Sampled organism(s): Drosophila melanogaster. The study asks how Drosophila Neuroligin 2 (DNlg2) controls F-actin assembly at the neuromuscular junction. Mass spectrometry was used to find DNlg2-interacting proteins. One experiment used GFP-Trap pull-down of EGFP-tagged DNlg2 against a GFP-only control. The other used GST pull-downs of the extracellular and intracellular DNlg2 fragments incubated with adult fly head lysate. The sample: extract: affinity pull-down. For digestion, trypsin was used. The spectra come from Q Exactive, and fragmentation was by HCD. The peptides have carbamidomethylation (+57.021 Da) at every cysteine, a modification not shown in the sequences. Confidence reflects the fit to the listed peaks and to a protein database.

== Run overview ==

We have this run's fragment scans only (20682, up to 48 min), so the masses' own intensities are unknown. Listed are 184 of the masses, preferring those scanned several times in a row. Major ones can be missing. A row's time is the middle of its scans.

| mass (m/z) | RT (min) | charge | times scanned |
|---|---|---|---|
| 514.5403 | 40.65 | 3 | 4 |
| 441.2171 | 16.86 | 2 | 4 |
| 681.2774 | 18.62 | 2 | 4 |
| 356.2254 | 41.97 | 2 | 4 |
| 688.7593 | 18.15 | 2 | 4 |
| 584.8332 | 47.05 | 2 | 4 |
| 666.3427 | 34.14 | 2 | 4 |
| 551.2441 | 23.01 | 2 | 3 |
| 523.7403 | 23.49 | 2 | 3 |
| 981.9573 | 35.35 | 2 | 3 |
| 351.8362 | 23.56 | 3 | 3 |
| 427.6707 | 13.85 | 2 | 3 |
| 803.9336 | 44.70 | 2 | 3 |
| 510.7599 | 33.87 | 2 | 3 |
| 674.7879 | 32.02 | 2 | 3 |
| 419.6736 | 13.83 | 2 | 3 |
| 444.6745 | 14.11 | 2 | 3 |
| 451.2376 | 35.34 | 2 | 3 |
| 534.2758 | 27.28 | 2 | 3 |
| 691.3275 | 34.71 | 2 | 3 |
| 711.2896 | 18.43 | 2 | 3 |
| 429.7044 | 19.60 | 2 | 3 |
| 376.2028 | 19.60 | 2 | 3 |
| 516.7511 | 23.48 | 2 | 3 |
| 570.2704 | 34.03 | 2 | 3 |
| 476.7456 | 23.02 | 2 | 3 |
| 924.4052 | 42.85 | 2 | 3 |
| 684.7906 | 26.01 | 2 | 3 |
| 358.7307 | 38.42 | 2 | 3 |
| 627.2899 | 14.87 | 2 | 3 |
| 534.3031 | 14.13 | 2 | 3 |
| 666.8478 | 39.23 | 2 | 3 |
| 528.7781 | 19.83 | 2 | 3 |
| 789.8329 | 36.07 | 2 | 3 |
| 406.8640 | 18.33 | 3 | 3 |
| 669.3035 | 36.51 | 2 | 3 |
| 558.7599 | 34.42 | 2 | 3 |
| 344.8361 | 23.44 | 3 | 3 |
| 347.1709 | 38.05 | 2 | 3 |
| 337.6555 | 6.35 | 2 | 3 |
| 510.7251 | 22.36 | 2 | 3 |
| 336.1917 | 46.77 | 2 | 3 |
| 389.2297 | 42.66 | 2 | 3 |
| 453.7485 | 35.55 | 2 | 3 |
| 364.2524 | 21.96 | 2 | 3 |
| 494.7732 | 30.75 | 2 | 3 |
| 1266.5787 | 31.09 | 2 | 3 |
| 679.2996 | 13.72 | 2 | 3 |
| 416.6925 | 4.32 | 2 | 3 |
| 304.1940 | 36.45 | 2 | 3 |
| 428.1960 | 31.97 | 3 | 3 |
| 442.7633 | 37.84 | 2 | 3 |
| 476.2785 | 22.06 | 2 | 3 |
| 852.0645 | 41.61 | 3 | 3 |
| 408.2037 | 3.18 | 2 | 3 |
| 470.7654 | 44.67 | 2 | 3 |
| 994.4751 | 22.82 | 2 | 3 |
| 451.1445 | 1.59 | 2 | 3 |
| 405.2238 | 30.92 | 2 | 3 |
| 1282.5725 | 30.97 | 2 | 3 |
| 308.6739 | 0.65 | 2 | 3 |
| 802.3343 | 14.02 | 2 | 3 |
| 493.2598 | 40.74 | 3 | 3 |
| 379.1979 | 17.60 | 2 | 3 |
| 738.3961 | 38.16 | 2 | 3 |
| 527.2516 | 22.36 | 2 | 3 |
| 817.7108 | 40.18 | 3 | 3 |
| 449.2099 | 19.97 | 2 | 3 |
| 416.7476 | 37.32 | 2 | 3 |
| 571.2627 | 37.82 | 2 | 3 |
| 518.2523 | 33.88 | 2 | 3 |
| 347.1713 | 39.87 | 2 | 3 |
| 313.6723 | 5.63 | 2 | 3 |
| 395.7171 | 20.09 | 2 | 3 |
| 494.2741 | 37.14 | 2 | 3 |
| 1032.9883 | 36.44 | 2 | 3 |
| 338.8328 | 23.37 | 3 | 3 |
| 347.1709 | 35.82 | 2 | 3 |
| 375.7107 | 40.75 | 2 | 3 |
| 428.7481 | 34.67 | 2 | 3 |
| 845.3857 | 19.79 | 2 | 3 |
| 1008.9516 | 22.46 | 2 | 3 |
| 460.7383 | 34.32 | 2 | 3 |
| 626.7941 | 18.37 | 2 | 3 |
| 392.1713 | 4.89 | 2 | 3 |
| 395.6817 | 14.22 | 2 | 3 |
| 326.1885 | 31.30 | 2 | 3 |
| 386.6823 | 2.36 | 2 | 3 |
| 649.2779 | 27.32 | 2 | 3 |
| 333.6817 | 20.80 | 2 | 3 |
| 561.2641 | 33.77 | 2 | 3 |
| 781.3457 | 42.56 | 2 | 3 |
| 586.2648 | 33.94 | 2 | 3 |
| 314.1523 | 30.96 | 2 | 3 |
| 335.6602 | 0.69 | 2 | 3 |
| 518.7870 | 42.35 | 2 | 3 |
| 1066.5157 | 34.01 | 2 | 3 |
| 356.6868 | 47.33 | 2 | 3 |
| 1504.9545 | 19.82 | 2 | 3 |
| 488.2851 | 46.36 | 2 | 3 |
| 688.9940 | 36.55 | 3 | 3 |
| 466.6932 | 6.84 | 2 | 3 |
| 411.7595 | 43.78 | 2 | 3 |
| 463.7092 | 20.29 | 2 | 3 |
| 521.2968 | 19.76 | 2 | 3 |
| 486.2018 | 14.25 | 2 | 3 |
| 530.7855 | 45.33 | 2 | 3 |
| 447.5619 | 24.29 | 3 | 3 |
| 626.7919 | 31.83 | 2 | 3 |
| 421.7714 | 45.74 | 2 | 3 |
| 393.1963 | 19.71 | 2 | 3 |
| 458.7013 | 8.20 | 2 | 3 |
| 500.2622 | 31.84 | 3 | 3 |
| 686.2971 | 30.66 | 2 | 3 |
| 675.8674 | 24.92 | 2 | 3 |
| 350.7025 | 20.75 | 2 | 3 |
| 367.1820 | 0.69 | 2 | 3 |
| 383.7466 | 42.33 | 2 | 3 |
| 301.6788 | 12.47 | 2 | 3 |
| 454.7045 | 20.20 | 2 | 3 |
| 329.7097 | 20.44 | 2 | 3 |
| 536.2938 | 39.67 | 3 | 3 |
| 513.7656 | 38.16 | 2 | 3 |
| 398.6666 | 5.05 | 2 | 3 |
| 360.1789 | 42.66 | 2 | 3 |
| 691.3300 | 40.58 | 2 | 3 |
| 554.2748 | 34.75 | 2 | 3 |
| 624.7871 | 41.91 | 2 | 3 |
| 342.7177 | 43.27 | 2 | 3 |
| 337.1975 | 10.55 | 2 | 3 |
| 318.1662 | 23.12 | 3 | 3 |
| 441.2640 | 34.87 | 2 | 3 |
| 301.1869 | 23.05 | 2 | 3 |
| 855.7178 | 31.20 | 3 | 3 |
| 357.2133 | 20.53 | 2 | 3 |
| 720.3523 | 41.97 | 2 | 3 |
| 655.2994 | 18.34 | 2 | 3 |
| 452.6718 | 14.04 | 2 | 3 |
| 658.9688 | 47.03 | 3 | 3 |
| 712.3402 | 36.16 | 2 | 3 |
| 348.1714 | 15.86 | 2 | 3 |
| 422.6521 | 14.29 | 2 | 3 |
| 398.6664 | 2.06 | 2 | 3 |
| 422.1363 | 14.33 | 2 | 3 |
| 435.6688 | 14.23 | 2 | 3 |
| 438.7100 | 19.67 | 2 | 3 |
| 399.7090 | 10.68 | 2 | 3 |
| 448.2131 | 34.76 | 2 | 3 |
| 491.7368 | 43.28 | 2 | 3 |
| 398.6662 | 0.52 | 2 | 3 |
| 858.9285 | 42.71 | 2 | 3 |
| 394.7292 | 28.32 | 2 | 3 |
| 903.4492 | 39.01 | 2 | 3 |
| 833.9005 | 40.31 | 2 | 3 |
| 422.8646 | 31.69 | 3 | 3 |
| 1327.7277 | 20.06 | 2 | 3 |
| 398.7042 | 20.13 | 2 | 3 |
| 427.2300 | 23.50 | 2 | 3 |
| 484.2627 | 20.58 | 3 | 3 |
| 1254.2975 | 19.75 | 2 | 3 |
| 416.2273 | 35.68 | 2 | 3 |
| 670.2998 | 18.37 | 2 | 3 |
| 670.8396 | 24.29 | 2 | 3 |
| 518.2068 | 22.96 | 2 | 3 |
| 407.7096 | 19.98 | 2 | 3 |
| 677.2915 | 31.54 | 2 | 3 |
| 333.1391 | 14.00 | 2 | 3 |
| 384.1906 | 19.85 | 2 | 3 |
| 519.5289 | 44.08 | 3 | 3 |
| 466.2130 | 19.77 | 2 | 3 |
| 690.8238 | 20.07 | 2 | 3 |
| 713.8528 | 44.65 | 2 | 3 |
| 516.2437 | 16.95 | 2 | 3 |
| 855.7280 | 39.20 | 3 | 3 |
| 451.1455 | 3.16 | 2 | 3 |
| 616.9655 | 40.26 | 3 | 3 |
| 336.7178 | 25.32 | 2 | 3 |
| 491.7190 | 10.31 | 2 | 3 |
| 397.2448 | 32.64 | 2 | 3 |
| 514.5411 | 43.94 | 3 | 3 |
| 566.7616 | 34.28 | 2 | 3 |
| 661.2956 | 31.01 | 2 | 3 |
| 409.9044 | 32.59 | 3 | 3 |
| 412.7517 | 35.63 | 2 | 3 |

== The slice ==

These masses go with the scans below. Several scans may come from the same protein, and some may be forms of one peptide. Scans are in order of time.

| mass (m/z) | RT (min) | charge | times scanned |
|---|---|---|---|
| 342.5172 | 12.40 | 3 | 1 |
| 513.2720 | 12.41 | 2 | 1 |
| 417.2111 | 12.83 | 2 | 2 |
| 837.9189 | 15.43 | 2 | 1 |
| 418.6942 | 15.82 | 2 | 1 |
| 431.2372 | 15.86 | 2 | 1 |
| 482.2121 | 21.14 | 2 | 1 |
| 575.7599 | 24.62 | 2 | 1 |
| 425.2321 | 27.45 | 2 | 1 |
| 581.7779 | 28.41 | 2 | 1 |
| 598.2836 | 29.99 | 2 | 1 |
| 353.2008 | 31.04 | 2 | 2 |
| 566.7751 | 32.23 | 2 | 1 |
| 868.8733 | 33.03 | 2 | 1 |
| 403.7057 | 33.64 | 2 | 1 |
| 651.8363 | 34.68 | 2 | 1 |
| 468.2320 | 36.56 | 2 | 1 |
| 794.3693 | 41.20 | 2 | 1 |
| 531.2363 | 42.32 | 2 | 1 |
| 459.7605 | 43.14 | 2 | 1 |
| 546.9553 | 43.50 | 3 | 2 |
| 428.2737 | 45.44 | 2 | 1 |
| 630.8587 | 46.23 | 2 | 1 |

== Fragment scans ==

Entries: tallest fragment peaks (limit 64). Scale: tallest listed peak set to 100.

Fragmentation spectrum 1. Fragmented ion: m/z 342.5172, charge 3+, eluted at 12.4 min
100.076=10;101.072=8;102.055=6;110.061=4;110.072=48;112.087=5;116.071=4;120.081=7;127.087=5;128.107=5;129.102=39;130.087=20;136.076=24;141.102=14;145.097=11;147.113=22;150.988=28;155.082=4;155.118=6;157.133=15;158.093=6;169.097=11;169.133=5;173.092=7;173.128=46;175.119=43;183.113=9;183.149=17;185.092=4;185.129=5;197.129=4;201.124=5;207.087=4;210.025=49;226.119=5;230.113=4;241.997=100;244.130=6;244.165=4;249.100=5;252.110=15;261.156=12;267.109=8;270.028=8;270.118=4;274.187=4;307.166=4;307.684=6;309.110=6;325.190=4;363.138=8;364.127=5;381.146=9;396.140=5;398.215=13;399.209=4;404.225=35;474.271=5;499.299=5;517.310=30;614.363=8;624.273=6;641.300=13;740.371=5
Candidate peptides:
1) LATVNEHNK, probability 0.99
Source protein: Cytochrome b5 (CG3566-RB, D2NUJ7)
Labelled peaks: {"147.113": "y1+", "261.156": "y2+", "398.215": "y3+", "641.300": "y5+", "740.371": "y6+", "185.129": "b2+", "129.102": "y1-H2O+", "130.087": "y1-NH3+", "244.130": "y2-NH3+", "624.273": "y5-NH3+", "157.133": "a2+", "102.055": "imm E", "110.072": "imm H"}

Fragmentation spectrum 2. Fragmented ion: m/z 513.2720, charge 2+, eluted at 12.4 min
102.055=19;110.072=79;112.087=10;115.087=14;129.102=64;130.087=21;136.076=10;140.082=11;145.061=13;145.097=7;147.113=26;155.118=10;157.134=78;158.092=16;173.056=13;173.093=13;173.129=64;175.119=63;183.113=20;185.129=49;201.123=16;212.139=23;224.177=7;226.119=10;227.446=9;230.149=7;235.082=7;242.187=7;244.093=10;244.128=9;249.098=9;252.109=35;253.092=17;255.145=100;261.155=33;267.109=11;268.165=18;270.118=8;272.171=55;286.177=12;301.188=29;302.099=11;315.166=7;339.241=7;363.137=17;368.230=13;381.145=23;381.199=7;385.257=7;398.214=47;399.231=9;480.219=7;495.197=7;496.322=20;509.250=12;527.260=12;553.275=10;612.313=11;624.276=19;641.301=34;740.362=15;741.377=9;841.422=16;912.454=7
The same neutral mass as scan 1, at another charge and at about the same time. Recurring here: scan 1's b2+, y1+, y2+, y3+, y5+ and y6+.
Candidate peptides:
1) LATVNEHNK, probability 0.99
Source protein: Cytochrome b5 (CG3566-RB, D2NUJ7)
Labelled peaks: {"147.113": "y1+", "261.155": "y2+", "398.214": "y3+", "527.260": "y4+", "641.301": "y5+", "740.362": "y6+", "841.422": "y7+", "912.454": "y8+", "185.129": "b2+", "286.177": "b3+", "129.102": "y1-H2O+", "130.087": "y1-NH3+", "244.128": "y2-NH3+", "509.250": "y4-H2O+", "624.276": "y5-NH3+", "268.165": "b3-H2O+", "157.134": "a2+", "315.166": "int TVN", "480.219": "int VNEH", "495.197": "int NEHN", "102.055": "imm E", "110.072": "imm H"}

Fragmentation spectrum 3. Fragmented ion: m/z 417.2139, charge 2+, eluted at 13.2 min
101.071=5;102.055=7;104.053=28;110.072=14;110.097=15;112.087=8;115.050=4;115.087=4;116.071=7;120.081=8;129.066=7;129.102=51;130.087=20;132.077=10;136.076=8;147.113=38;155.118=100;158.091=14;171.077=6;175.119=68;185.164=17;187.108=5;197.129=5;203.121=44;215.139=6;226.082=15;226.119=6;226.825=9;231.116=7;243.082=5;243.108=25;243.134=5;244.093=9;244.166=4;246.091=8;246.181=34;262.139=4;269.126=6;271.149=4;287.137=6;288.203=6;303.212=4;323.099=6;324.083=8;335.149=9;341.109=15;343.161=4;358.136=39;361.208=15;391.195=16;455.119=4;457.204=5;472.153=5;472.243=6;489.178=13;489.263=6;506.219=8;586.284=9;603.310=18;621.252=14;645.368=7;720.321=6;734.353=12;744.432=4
Candidate peptides:
1) VMNQDVK, probability 0.99
Source protein: Moesin/ezrin/radixin homolog 1 (Moe, P46150)
Labelled peaks: {"147.113": "y1+", "246.181": "y2+", "361.208": "y3+", "489.263": "y4+", "603.310": "y5+", "734.353": "y6+", "231.116": "b2+", "129.102": "y1-H2O+", "130.087": "y1-NH3+", "472.243": "y4-NH3+", "586.284": "y5-NH3+", "203.121": "a2+", "343.161": "int QDV", "358.136": "int NQD", "457.204": "int NQDV", "489.178": "int MNQD", "101.071": "imm Q", "104.053": "imm M"}

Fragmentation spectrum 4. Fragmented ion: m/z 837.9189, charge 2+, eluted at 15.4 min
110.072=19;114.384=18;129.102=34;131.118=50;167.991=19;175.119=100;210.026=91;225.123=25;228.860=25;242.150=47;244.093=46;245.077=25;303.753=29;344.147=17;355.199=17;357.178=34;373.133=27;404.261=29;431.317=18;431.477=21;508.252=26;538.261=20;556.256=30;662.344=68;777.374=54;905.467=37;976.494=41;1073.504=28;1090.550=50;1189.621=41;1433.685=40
Candidate peptides:
1) IQDEVNAKDEETKR, probability 0.99
Source protein: Moesin/ezrin/radixin homolog 1 (Moe, P46150)
Labelled peaks: {"175.119": "y1+", "404.261": "y3+", "662.344": "y5+", "777.374": "y6+", "905.467": "y7+", "1090.550": "y9+", "1189.621": "y10+", "1433.685": "y12+", "242.150": "b2+", "357.178": "b3+", "225.123": "b2-NH3+", "244.093": "int QD", "245.077": "int DE", "344.147": "int DEV", "373.133": "int QDE"}

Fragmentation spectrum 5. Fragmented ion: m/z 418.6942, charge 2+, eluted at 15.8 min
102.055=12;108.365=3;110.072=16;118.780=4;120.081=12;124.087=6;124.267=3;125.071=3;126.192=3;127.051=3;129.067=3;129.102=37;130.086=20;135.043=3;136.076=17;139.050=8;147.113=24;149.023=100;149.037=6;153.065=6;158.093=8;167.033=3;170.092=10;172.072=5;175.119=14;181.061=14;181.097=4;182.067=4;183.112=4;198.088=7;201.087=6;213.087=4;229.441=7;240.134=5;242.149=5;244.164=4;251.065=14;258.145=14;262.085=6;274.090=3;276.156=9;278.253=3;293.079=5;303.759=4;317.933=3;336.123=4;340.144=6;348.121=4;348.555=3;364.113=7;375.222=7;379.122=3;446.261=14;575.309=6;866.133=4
Candidate peptides:
1) NM[Oxidation]EAVEK, probability 0.99
Source protein: Moesin/ezrin/radixin homolog 1 (Moe, P46150)
Labelled peaks: {"147.113": "y1+", "276.156": "y2+", "375.222": "y3+", "446.261": "y4+", "575.309": "y5+", "262.085": "b2+", "129.102": "y1-H2O+", "130.086": "y1-NH3+", "258.145": "y2-H2O+", "198.088": "b2-CH4SO+", "102.055": "imm E"}

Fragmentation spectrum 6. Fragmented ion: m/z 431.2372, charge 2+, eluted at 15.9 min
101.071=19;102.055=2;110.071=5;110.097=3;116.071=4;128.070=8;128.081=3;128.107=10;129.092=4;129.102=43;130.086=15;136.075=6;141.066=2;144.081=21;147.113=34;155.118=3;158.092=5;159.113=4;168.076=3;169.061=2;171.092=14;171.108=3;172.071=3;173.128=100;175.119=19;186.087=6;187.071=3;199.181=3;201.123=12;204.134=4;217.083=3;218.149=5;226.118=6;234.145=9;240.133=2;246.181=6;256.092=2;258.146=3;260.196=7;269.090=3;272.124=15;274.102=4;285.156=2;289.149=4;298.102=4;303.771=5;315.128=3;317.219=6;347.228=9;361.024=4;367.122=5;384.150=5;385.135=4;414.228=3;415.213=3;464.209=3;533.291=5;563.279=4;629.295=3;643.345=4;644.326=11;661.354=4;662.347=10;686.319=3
Candidate peptides:
1) TVQGESLK, probability 0.95
Source protein: CG15717-PA (CG15717, B4F5F3)
Labelled peaks: {"147.113": "y1+", "260.196": "y2+", "347.228": "y3+", "533.291": "y5+", "661.354": "y6+", "201.123": "b2+", "129.102": "y1-H2O+", "130.086": "y1-NH3+", "258.146": "y5-H2O++", "643.345": "y6-H2O+", "644.326": "y6-NH3+", "173.128": "a2+", "256.092": "int GES-H2O", "274.102": "int GES", "285.156": "int VQG", "315.128": "int QGE", "101.071": "imm Q", "102.055": "imm E"}

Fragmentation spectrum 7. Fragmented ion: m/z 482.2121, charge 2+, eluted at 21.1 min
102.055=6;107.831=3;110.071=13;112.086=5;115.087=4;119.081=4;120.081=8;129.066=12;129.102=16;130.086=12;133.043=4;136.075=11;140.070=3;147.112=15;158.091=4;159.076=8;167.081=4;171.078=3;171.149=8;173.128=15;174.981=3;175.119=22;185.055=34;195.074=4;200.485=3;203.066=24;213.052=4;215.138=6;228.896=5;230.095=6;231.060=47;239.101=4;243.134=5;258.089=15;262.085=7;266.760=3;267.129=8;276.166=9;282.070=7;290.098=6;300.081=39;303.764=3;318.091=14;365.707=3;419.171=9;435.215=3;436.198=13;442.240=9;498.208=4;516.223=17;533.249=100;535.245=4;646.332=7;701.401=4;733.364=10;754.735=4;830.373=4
Candidate peptides:
1) DDSLPCTR, probability 0.99
Source protein: Eukaryotic translation initiation factor 2 subunit 3 (eIF2gamma, Q24208)
Labelled peaks: {"175.119": "y1+", "276.166": "y2+", "436.198": "y3+", "533.249": "y4+", "267.129": "y4++", "646.332": "y5+", "733.364": "y6+", "231.060": "b2+", "318.091": "b3+", "158.091": "y1-NH3+", "419.171": "y3-NH3+", "516.223": "y4-NH3+", "830.373": "y7-H2O+", "213.052": "b2-H2O+", "300.081": "b3-H2O+", "203.066": "a2+", "290.098": "a3+", "230.095": "int PC-CO", "258.089": "int PC", "262.085": "int CT", "112.086": "imm R-NH3", "133.043": "imm C(cam)"}

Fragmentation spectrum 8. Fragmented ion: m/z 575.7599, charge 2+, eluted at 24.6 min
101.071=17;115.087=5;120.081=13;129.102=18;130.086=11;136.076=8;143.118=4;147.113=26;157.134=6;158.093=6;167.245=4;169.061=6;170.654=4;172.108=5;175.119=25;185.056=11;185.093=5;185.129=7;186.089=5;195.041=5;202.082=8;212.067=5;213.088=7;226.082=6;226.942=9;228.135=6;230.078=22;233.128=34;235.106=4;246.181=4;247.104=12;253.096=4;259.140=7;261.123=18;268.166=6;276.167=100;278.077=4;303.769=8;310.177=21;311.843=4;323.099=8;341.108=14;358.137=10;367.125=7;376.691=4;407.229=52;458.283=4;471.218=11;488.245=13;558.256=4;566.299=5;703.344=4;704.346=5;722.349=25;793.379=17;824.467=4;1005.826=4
Candidate peptides:
1) DNQAFSPDTR, probability 0.99
Source protein: Uncharacterized protein, isoform B (Dmel\CG6972, A0A126GV06)
Labelled peaks: {"175.119": "y1+", "276.167": "y2+", "488.245": "y4+", "722.349": "y6+", "793.379": "y7+", "230.078": "b2+", "358.137": "b3+", "158.093": "y1-NH3+", "259.140": "y2-NH3+", "471.218": "y4-NH3+", "558.256": "y5-NH3+", "704.346": "y6-H2O+", "212.067": "b2-H2O+", "341.108": "b3-NH3+", "202.082": "a2+", "185.093": "int SP", "213.088": "int PD", "235.106": "int FS", "101.071": "imm Q", "120.081": "imm F"}

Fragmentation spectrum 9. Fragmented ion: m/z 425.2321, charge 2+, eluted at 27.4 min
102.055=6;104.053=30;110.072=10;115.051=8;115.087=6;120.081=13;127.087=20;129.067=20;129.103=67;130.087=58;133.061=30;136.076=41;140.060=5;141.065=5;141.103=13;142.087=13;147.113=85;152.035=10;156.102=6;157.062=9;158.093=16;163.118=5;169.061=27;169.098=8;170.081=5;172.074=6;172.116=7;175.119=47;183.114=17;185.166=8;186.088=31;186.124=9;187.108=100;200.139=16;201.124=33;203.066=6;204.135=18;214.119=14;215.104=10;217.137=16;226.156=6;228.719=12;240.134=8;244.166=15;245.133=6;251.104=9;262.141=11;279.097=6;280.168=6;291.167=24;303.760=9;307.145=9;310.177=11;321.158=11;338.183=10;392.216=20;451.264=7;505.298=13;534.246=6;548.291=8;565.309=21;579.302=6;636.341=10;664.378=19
Candidate peptides:
1) GQVNIYR, probability 0.98
Source protein: 60S ribosomal export protein NMD3 (Nmd3, Q9UB80)
Labelled peaks: {"175.119": "y1+", "338.183": "y2+", "451.264": "y3+", "565.309": "y4+", "664.378": "y5+", "186.088": "b2+", "321.158": "y2-NH3+", "169.061": "b2-NH3+", "158.093": "a2+", "136.076": "imm Y"}
Likely co-fragmented peptide: DVMLTSGK (2+, m/z 425.72): y1+ 147.113, y2+ 204.135, b2+ 215.104, y3+ 291.167, y4+ 392.216, y5+ 505.298, y6+ 636.341

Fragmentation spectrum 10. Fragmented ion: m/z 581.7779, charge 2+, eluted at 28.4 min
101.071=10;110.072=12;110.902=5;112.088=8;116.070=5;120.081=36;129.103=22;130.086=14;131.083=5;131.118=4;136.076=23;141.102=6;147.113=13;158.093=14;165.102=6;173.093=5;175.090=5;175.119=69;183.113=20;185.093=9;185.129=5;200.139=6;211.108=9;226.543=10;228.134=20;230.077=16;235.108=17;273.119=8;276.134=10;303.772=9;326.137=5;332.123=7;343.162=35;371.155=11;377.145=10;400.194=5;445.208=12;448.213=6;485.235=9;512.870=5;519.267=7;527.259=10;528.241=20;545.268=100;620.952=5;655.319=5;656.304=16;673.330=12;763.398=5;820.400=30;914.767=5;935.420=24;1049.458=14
Candidate peptides:
1) INDFQPSADR, probability 0.99
Source protein: Glucosamine-6-phosphate deaminase (Gnpda, Q9VMP9)
Labelled peaks: {"175.119": "y1+", "448.213": "y4+", "545.268": "y5+", "673.330": "y6+", "820.400": "y7+", "935.420": "y8+", "1049.458": "y9+", "228.134": "b2+", "343.162": "b3+", "158.093": "y1-NH3+", "273.119": "y2-NH3+", "527.259": "y5-H2O+", "528.241": "y5-NH3+", "655.319": "y6-H2O+", "656.304": "y6-NH3+", "211.108": "b2-NH3+", "326.137": "b3-NH3+", "200.139": "a2+", "185.093": "int PS", "230.077": "int ND", "276.134": "int FQ", "371.155": "int PSAD", "377.145": "int NDF", "101.071": "imm Q", "112.088": "imm R-NH3", "120.081": "imm F"}

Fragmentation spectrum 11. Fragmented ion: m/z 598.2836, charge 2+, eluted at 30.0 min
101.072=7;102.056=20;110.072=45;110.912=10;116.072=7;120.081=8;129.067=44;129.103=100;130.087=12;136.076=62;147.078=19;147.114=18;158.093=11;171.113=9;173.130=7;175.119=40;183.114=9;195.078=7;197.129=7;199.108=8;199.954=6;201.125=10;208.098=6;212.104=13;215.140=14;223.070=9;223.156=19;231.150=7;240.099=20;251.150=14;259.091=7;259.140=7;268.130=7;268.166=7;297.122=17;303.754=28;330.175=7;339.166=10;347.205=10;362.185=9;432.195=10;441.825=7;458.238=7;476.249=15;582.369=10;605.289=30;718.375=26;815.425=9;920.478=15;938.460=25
Candidate peptides:
1) EQGYIEEATR, probability 0.98
Source protein: UDP-N-acetylglucosamine--peptide N-acetylglucosaminyltransferase 110 kDa subunit (sxc, Q7KJA9)
Labelled peaks: {"175.119": "y1+", "347.205": "y3+", "476.249": "y4+", "605.289": "y5+", "718.375": "y6+", "938.460": "y8+", "158.093": "y1-NH3+", "259.140": "y2-NH3+", "330.175": "y3-NH3+", "458.238": "y4-H2O+", "240.099": "b2-H2O+", "297.122": "b3-H2O+", "102.056": "a1+", "101.072": "imm Q", "136.076": "imm Y"}

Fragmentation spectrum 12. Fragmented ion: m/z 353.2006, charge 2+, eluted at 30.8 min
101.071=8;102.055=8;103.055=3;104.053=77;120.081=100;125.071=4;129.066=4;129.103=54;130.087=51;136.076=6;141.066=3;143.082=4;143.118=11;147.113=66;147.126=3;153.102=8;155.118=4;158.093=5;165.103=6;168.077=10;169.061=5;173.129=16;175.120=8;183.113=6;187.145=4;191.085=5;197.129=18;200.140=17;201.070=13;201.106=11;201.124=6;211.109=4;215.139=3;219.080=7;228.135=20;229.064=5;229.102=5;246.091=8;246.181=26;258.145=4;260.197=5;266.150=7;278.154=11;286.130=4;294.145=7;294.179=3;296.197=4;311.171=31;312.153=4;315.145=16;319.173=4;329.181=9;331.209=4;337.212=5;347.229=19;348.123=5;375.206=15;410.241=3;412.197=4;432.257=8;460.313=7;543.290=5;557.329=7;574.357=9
Candidate peptides: no confident match

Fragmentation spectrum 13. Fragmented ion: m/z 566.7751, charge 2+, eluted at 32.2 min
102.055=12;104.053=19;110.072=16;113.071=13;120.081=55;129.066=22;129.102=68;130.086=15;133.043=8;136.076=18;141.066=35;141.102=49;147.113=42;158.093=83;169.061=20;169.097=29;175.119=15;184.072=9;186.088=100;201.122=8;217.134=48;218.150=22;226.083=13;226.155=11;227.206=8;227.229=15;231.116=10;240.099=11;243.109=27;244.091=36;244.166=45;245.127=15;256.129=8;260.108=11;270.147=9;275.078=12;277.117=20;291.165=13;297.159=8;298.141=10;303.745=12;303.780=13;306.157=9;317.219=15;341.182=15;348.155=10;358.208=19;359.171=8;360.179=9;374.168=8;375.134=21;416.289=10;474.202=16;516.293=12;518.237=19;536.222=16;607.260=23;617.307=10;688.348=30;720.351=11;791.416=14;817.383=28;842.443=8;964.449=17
Candidate peptides:
1) APFEAVCNPK, probability 0.99
Source protein: 60S ribosomal export protein NMD3 (Nmd3, Q9UB80)
Labelled peaks: {"147.113": "y1+", "244.166": "y2+", "358.208": "y3+", "518.237": "y4+", "617.307": "y5+", "688.348": "y6+", "817.383": "y7+", "964.449": "y8+", "169.097": "b2+", "129.102": "y1-H2O+", "130.086": "y1-NH3+", "226.155": "y2-H2O+", "341.182": "y3-NH3+", "141.102": "a2+", "348.155": "int FEA", "374.168": "int PFE", "102.055": "imm E", "120.081": "imm F", "133.043": "imm C(cam)"}

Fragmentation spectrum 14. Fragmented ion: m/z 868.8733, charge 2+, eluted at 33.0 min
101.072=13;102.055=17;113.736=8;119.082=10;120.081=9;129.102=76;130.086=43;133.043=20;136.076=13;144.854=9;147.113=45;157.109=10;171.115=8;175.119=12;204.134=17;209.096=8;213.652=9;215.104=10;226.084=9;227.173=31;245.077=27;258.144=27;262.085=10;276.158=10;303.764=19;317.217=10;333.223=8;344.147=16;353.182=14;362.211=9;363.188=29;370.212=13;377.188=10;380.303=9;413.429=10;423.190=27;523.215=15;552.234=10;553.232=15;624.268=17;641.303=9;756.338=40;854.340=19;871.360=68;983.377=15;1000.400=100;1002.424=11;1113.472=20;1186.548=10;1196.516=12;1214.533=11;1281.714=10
Candidate peptides:
1) RGYTYDDEITCSEK, probability 0.99
Source protein: Acireductone dioxygenase (Adi1, Q6AWN0)
Labelled peaks: {"147.113": "y1+", "276.158": "y2+", "363.188": "y3+", "523.215": "y4+", "624.268": "y5+", "377.188": "b3+", "641.303": "b5+", "756.338": "b6+", "871.360": "b7+", "1000.400": "b8+", "1113.472": "b9+", "1214.533": "b10+", "129.102": "y1-H2O+", "130.086": "y1-NH3+", "258.144": "y2-H2O+", "854.340": "b7-NH3+", "983.377": "b8-NH3+", "1196.516": "b10-H2O+", "245.077": "int DE", "262.085": "int TC", "102.055": "imm E", "133.043": "imm C(cam)", "136.076": "imm Y"}

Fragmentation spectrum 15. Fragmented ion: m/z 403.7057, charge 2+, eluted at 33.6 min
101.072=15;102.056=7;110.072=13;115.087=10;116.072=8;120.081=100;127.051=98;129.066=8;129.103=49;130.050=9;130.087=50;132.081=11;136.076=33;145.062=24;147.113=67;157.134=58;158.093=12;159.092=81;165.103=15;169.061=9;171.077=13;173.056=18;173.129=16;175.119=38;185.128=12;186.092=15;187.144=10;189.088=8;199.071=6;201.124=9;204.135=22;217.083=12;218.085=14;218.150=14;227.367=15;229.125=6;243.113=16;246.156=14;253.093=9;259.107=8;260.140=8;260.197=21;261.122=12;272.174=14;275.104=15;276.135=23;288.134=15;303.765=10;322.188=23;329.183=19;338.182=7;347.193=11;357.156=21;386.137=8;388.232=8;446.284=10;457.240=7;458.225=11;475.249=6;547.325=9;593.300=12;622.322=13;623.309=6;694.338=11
Candidate peptides:
1) GDSTWIK, probability 0.75
2) other, probability 0.25
Source protein: Moesin/ezrin/radixin homolog 1 (Moe, P46150), if the peptide is right
Labelled peaks: {"147.113": "y1+", "260.197": "y2+", "547.325": "y4+", "173.056": "b2+", "129.103": "y1-H2O+", "130.087": "y1-NH3+", "145.062": "a2+", "159.092": "imm W"}

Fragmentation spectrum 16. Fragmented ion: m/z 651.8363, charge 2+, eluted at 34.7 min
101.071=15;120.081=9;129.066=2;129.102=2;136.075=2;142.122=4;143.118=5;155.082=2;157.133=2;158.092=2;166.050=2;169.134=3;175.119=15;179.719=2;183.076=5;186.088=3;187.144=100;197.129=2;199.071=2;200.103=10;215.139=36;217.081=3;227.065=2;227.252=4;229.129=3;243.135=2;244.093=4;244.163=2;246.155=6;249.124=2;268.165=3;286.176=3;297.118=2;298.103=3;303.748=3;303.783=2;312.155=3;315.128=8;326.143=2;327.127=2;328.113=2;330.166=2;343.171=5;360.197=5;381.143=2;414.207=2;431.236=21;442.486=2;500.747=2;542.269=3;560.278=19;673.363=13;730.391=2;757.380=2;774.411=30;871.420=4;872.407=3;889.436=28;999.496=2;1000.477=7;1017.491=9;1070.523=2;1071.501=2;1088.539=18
Candidate peptides:
1) TLAQDTLEANAR, probability 0.99
Source protein: Glucosamine-6-phosphate deaminase (Gnpda, Q9VMP9)
Labelled peaks: {"175.119": "y1+", "246.155": "y2+", "360.197": "y3+", "431.236": "y4+", "560.278": "y5+", "673.363": "y6+", "774.411": "y7+", "889.436": "y8+", "1017.491": "y9+", "1088.539": "y10+", "215.139": "b2+", "286.176": "b3+", "158.092": "y1-NH3+", "229.129": "y2-NH3+", "343.171": "y3-NH3+", "414.207": "y4-NH3+", "542.269": "y5-H2O+", "757.380": "y7-NH3+", "871.420": "y8-H2O+", "872.407": "y8-NH3+", "1000.477": "y9-NH3+", "1070.523": "y10-H2O+", "1071.501": "y10-NH3+", "197.129": "b2-H2O+", "268.165": "b3-H2O+", "187.144": "a2+", "186.088": "int AN", "199.071": "int DT-H2O", "200.103": "int AQ", "217.081": "int DT", "243.135": "int LE", "244.093": "int QD", "312.155": "int DTL-H2O", "315.128": "int AQD", "330.166": "int DTL", "101.071": "imm Q"}

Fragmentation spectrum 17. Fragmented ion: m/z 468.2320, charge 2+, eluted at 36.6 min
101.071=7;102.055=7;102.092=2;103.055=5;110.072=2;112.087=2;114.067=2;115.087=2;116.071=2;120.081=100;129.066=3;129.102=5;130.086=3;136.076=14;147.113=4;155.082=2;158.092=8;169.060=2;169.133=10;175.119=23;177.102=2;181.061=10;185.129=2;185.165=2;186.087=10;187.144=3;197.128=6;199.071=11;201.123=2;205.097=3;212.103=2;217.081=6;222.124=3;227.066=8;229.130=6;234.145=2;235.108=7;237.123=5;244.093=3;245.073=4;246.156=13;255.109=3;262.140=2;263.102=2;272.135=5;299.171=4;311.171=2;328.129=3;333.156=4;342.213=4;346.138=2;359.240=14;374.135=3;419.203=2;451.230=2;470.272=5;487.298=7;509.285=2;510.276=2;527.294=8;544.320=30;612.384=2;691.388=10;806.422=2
Candidate peptides:
1) EDFGQLAR, probability 0.99
Source protein: Esterase-6 (Est-6, P08171)
Labelled peaks: {"175.119": "y1+", "246.156": "y2+", "359.240": "y3+", "487.298": "y4+", "544.320": "y5+", "691.388": "y6+", "806.422": "y7+", "158.092": "y1-NH3+", "229.130": "y2-NH3+", "342.213": "y3-NH3+", "470.272": "y4-NH3+", "527.294": "y5-NH3+", "227.066": "b2-H2O+", "374.135": "b3-H2O+", "102.055": "a1+", "217.081": "a2+", "177.102": "int FG-CO", "185.129": "int LA", "186.087": "int GQ", "205.097": "int FG", "235.108": "int DF-CO", "263.102": "int DF", "299.171": "int GQL", "333.156": "int FGQ", "101.071": "imm Q", "112.087": "imm R-NH3", "120.081": "imm F"}

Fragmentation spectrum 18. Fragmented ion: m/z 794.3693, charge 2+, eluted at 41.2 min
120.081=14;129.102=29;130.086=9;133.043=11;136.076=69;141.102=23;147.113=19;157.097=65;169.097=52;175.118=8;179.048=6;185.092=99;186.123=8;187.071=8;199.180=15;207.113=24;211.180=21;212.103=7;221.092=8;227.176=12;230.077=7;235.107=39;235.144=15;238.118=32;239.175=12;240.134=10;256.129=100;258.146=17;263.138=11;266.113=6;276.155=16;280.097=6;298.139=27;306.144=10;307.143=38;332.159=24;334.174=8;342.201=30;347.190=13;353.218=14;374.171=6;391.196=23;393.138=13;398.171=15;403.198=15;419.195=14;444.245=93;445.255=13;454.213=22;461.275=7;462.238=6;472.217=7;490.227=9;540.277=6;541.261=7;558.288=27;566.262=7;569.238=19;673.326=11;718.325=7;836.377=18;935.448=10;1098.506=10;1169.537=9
Candidate peptides:
1) SPAYAYVYDNPAEK, probability 0.99
Source protein: Esterase-6 (Est-6, P08171)
Labelled peaks: {"147.113": "y1+", "276.155": "y2+", "347.190": "y3+", "444.245": "y4+", "558.288": "y5+", "836.377": "y7+", "935.448": "y8+", "1098.506": "y9+", "1169.537": "y10+", "185.092": "b2+", "256.129": "b3+", "419.195": "b4+", "490.227": "b5+", "129.102": "y1-H2O+", "130.086": "y1-NH3+", "258.146": "y2-H2O+", "540.277": "y5-H2O+", "541.261": "y5-NH3+", "238.118": "b3-H2O+", "472.217": "b5-H2O+", "157.097": "a2+", "391.196": "a4+", "141.102": "int PA-CO", "169.097": "int PA", "207.113": "int AY-CO", "212.103": "int NP", "230.077": "int DN", "235.107": "int AY", "235.144": "int YV-CO", "263.138": "int YV", "298.139": "int PAE", "306.144": "int AYA", "332.159": "int PAY", "334.174": "int AYV", "393.138": "int YDN", "398.171": "int YAY", "403.198": "int PAYA", "566.262": "int PAYAY", "136.076": "imm Y"}

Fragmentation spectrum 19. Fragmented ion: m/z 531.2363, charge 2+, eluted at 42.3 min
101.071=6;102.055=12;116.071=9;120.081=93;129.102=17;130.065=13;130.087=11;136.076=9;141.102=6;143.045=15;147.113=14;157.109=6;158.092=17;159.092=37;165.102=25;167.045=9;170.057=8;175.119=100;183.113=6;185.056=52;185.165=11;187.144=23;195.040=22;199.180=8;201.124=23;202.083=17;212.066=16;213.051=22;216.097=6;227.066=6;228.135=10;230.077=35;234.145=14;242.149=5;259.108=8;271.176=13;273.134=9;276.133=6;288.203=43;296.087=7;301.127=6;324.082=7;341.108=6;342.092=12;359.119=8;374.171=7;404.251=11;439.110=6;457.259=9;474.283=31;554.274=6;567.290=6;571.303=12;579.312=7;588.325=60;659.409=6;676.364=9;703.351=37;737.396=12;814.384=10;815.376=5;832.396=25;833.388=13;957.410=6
Candidate peptides:
1) DNEDNWLR, probability 0.99
Source protein: Acireductone dioxygenase (Adi1, Q6AWN0)
Labelled peaks: {"175.119": "y1+", "288.203": "y2+", "474.283": "y3+", "588.325": "y4+", "703.351": "y5+", "832.396": "y6+", "230.077": "b2+", "359.119": "b3+", "157.109": "y1-H2O+", "158.092": "y1-NH3+", "271.176": "y2-NH3+", "457.259": "y3-NH3+", "571.303": "y4-NH3+", "814.384": "y6-H2O+", "815.376": "y6-NH3+", "212.066": "b2-H2O+", "213.051": "b2-NH3+", "341.108": "b3-H2O+", "342.092": "b3-NH3+", "202.083": "a2+", "273.134": "int NW-CO", "301.127": "int NW", "102.055": "imm E", "159.092": "imm W"}

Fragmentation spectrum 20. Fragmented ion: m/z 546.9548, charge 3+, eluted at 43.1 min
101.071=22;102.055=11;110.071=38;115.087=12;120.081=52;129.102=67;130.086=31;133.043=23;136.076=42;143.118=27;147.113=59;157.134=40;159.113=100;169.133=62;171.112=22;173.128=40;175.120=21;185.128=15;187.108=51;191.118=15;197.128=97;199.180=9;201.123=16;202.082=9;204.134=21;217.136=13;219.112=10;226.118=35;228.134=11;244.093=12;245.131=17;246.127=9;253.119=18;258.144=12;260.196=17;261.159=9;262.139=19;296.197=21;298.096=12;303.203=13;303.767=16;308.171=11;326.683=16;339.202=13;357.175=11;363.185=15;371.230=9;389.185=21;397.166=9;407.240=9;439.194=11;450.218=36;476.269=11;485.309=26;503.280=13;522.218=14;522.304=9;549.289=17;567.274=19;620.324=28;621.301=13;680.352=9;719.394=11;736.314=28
Candidate peptides:
1) VAVHCILSNCPQLK, probability 0.99
Source protein: Uncharacterized protein, isoform B (Dmel\CG6972, A0A126GV06)
Labelled peaks: {"147.113": "y1+", "260.196": "y2+", "485.309": "y4+", "171.112": "b2+", "407.240": "b4+", "567.274": "b5+", "680.352": "b6+", "129.102": "y1-H2O+", "130.086": "y1-NH3+", "371.230": "y3-NH3+", "143.118": "a2+", "101.071": "imm Q", "110.071": "imm H", "133.043": "imm C(cam)"}

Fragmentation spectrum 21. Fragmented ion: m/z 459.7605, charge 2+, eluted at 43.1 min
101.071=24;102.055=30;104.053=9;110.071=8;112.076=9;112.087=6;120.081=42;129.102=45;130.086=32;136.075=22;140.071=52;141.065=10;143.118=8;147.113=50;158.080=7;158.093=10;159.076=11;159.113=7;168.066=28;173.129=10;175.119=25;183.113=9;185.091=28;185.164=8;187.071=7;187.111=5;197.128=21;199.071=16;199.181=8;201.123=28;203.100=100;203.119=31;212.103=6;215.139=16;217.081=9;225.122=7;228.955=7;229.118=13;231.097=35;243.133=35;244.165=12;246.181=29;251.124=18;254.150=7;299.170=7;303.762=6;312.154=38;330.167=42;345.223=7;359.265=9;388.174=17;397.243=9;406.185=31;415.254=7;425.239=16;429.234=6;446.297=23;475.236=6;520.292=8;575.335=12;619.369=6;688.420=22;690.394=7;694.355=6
Candidate peptides:
1) TELESLVK, probability 0.99
Source protein: Uncharacterized protein, isoform B (Dmel\CG6972, A0A126GV06)
Labelled peaks: {"147.113": "y1+", "246.181": "y2+", "359.265": "y3+", "446.297": "y4+", "575.335": "y5+", "688.420": "y6+", "231.097": "b2+", "129.102": "y1-H2O+", "130.086": "y1-NH3+", "215.139": "y4-NH3++", "203.100": "a2+", "312.154": "int LES-H2O", "330.167": "int LES", "429.234": "int ESLV", "102.055": "imm E"}

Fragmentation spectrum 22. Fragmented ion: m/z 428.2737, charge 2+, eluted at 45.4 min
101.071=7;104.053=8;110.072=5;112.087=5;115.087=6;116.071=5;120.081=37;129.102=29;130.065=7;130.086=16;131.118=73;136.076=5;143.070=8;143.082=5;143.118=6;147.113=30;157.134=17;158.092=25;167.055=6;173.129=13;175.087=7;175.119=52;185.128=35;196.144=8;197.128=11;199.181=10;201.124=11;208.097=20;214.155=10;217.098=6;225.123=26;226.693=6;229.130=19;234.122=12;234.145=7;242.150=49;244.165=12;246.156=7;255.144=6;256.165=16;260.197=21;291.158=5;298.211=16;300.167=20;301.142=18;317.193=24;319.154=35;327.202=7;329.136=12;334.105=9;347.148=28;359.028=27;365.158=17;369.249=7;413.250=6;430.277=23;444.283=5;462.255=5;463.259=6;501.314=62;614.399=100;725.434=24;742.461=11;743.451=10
Candidate peptides:
1) LQLALAAR, probability 0.99
Source protein: Moesin/ezrin/radixin homolog 1 (Moe, P46150)
Labelled peaks: {"175.119": "y1+", "246.156": "y2+", "317.193": "y3+", "430.277": "y4+", "501.314": "y5+", "614.399": "y6+", "742.461": "y7+", "242.150": "b2+", "158.092": "y1-NH3+", "229.130": "y2-NH3+", "300.167": "y3-NH3+", "413.250": "y4-NH3+", "725.434": "y7-NH3+", "225.123": "b2-NH3+", "214.155": "a2+", "115.087": "int AA-CO", "143.082": "int AA", "157.134": "int LA-CO", "185.128": "int LA", "256.165": "int ALA", "298.211": "int LAL", "327.202": "int ALAA", "369.249": "int LALA", "101.071": "imm Q", "112.087": "imm R-NH3"}

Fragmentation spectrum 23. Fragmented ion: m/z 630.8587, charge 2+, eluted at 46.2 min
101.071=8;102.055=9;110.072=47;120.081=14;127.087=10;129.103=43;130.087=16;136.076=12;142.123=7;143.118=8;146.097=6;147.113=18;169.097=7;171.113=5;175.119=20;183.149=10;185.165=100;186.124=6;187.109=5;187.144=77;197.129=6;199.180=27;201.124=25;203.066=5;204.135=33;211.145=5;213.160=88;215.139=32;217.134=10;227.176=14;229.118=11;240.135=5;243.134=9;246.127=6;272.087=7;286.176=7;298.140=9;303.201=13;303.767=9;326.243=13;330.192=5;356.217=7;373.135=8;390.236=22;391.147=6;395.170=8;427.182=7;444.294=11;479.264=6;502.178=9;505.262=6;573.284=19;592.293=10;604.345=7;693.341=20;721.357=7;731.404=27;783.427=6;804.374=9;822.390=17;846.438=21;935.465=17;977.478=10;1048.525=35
Candidate peptides:
1) LVILETSDSVGK, probability 0.99
Source protein: Glucosamine-6-phosphate deaminase (Gnpda, Q9VMP9)
Labelled peaks: {"147.113": "y1+", "204.135": "y2+", "303.201": "y3+", "390.236": "y4+", "505.262": "y5+", "592.293": "y6+", "693.341": "y7+", "822.390": "y8+", "935.465": "y9+", "213.160": "b2+", "326.243": "b3+", "129.103": "y1-H2O+", "130.087": "y1-NH3+", "186.124": "y2-H2O+", "187.109": "y2-NH3+", "286.176": "y3-NH3+", "804.374": "y8-H2O+", "185.165": "a2+", "356.217": "int ILE", "391.147": "int TSDS", "102.055": "imm E"}

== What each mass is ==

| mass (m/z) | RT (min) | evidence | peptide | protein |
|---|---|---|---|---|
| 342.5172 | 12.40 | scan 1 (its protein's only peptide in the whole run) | LATVNEHNK | Cytochrome b5 (D2NUJ7) (rests on one peptide) |
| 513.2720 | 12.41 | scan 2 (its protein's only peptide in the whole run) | LATVNEHNK | Cytochrome b5 (D2NUJ7) (rests on one peptide) |
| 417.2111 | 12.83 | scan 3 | VMNQDVK | Moe |
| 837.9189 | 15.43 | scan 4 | IQDEVNAKDEETKR | Moe |
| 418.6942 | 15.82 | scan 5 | NM[Oxidation]EAVEK | Moe |
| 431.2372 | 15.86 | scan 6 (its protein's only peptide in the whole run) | TVQGESLK | CG15717-PA (B4F5F3) (rests on one peptide) |
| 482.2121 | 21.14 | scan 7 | DDSLPCTR | eIF2gamma |
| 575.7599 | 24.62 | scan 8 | DNQAFSPDTR | Uncharacterized protein, isoform B (A0A126GV06) |
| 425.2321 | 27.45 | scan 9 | GQVNIYR | Nmd3 |
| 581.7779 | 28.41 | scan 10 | INDFQPSADR | Gnpda |
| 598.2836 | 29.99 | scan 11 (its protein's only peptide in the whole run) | EQGYIEEATR | sxc (rests on one peptide) |
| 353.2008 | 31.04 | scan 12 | unknown | - |
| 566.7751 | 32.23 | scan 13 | APFEAVCNPK | Nmd3 |
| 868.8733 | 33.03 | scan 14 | RGYTYDDEITCSEK | Adi1 |
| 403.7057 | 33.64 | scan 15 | GDSTWIK (uncertain) | Moe, if the peptide is right |
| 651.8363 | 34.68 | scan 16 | TLAQDTLEANAR | Gnpda |
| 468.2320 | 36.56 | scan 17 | EDFGQLAR | Est-6 |
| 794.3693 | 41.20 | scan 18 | SPAYAYVYDNPAEK | Est-6 |
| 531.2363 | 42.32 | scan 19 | DNEDNWLR | Adi1 |
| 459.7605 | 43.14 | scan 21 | TELESLVK | Uncharacterized protein, isoform B (A0A126GV06) |
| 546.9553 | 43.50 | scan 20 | VAVHCILSNCPQLK | Uncharacterized protein, isoform B (A0A126GV06) |
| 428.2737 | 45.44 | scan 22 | LQLALAAR | Moe |
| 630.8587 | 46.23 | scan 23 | LVILETSDSVGK | Gnpda |

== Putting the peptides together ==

- Scans 3, 4, 5 and 22: 4 peptides of Moesin/ezrin/radixin homolog 1 (Moe, P46150). These scans cover residues 66-72, 324-331, 402-408 and 425-438 of its 578 residues. Scan 15 may belong here too.
- Scans 8, 20 and 21: 3 peptides of Uncharacterized protein, isoform B (Dmel\CG6972, A0A126GV06). These scans cover residues 41-48, 92-101 and 187-200 of its 296 residues.
- Scans 9 and 13: 2 peptides of 60S ribosomal export protein NMD3 (Nmd3, Q9UB80). These scans cover residues 311-320 and 464-470 of its 521 residues.
- Scans 10, 16 and 23: 3 peptides of Glucosamine-6-phosphate deaminase (Gnpda, Q9VMP9). These scans cover residues 3-14, 24-33 and 161-172 of its 273 residues.
- Scans 14 and 19: 2 peptides of Acireductone dioxygenase (Adi1, Q6AWN0). These scans cover residues 60-73 and 110-117 of its 186 residues.
- Scans 17 and 18: 2 peptides of Esterase-6 (Est-6, P08171). These scans cover residues 222-229 and 435-448 of its 544 residues.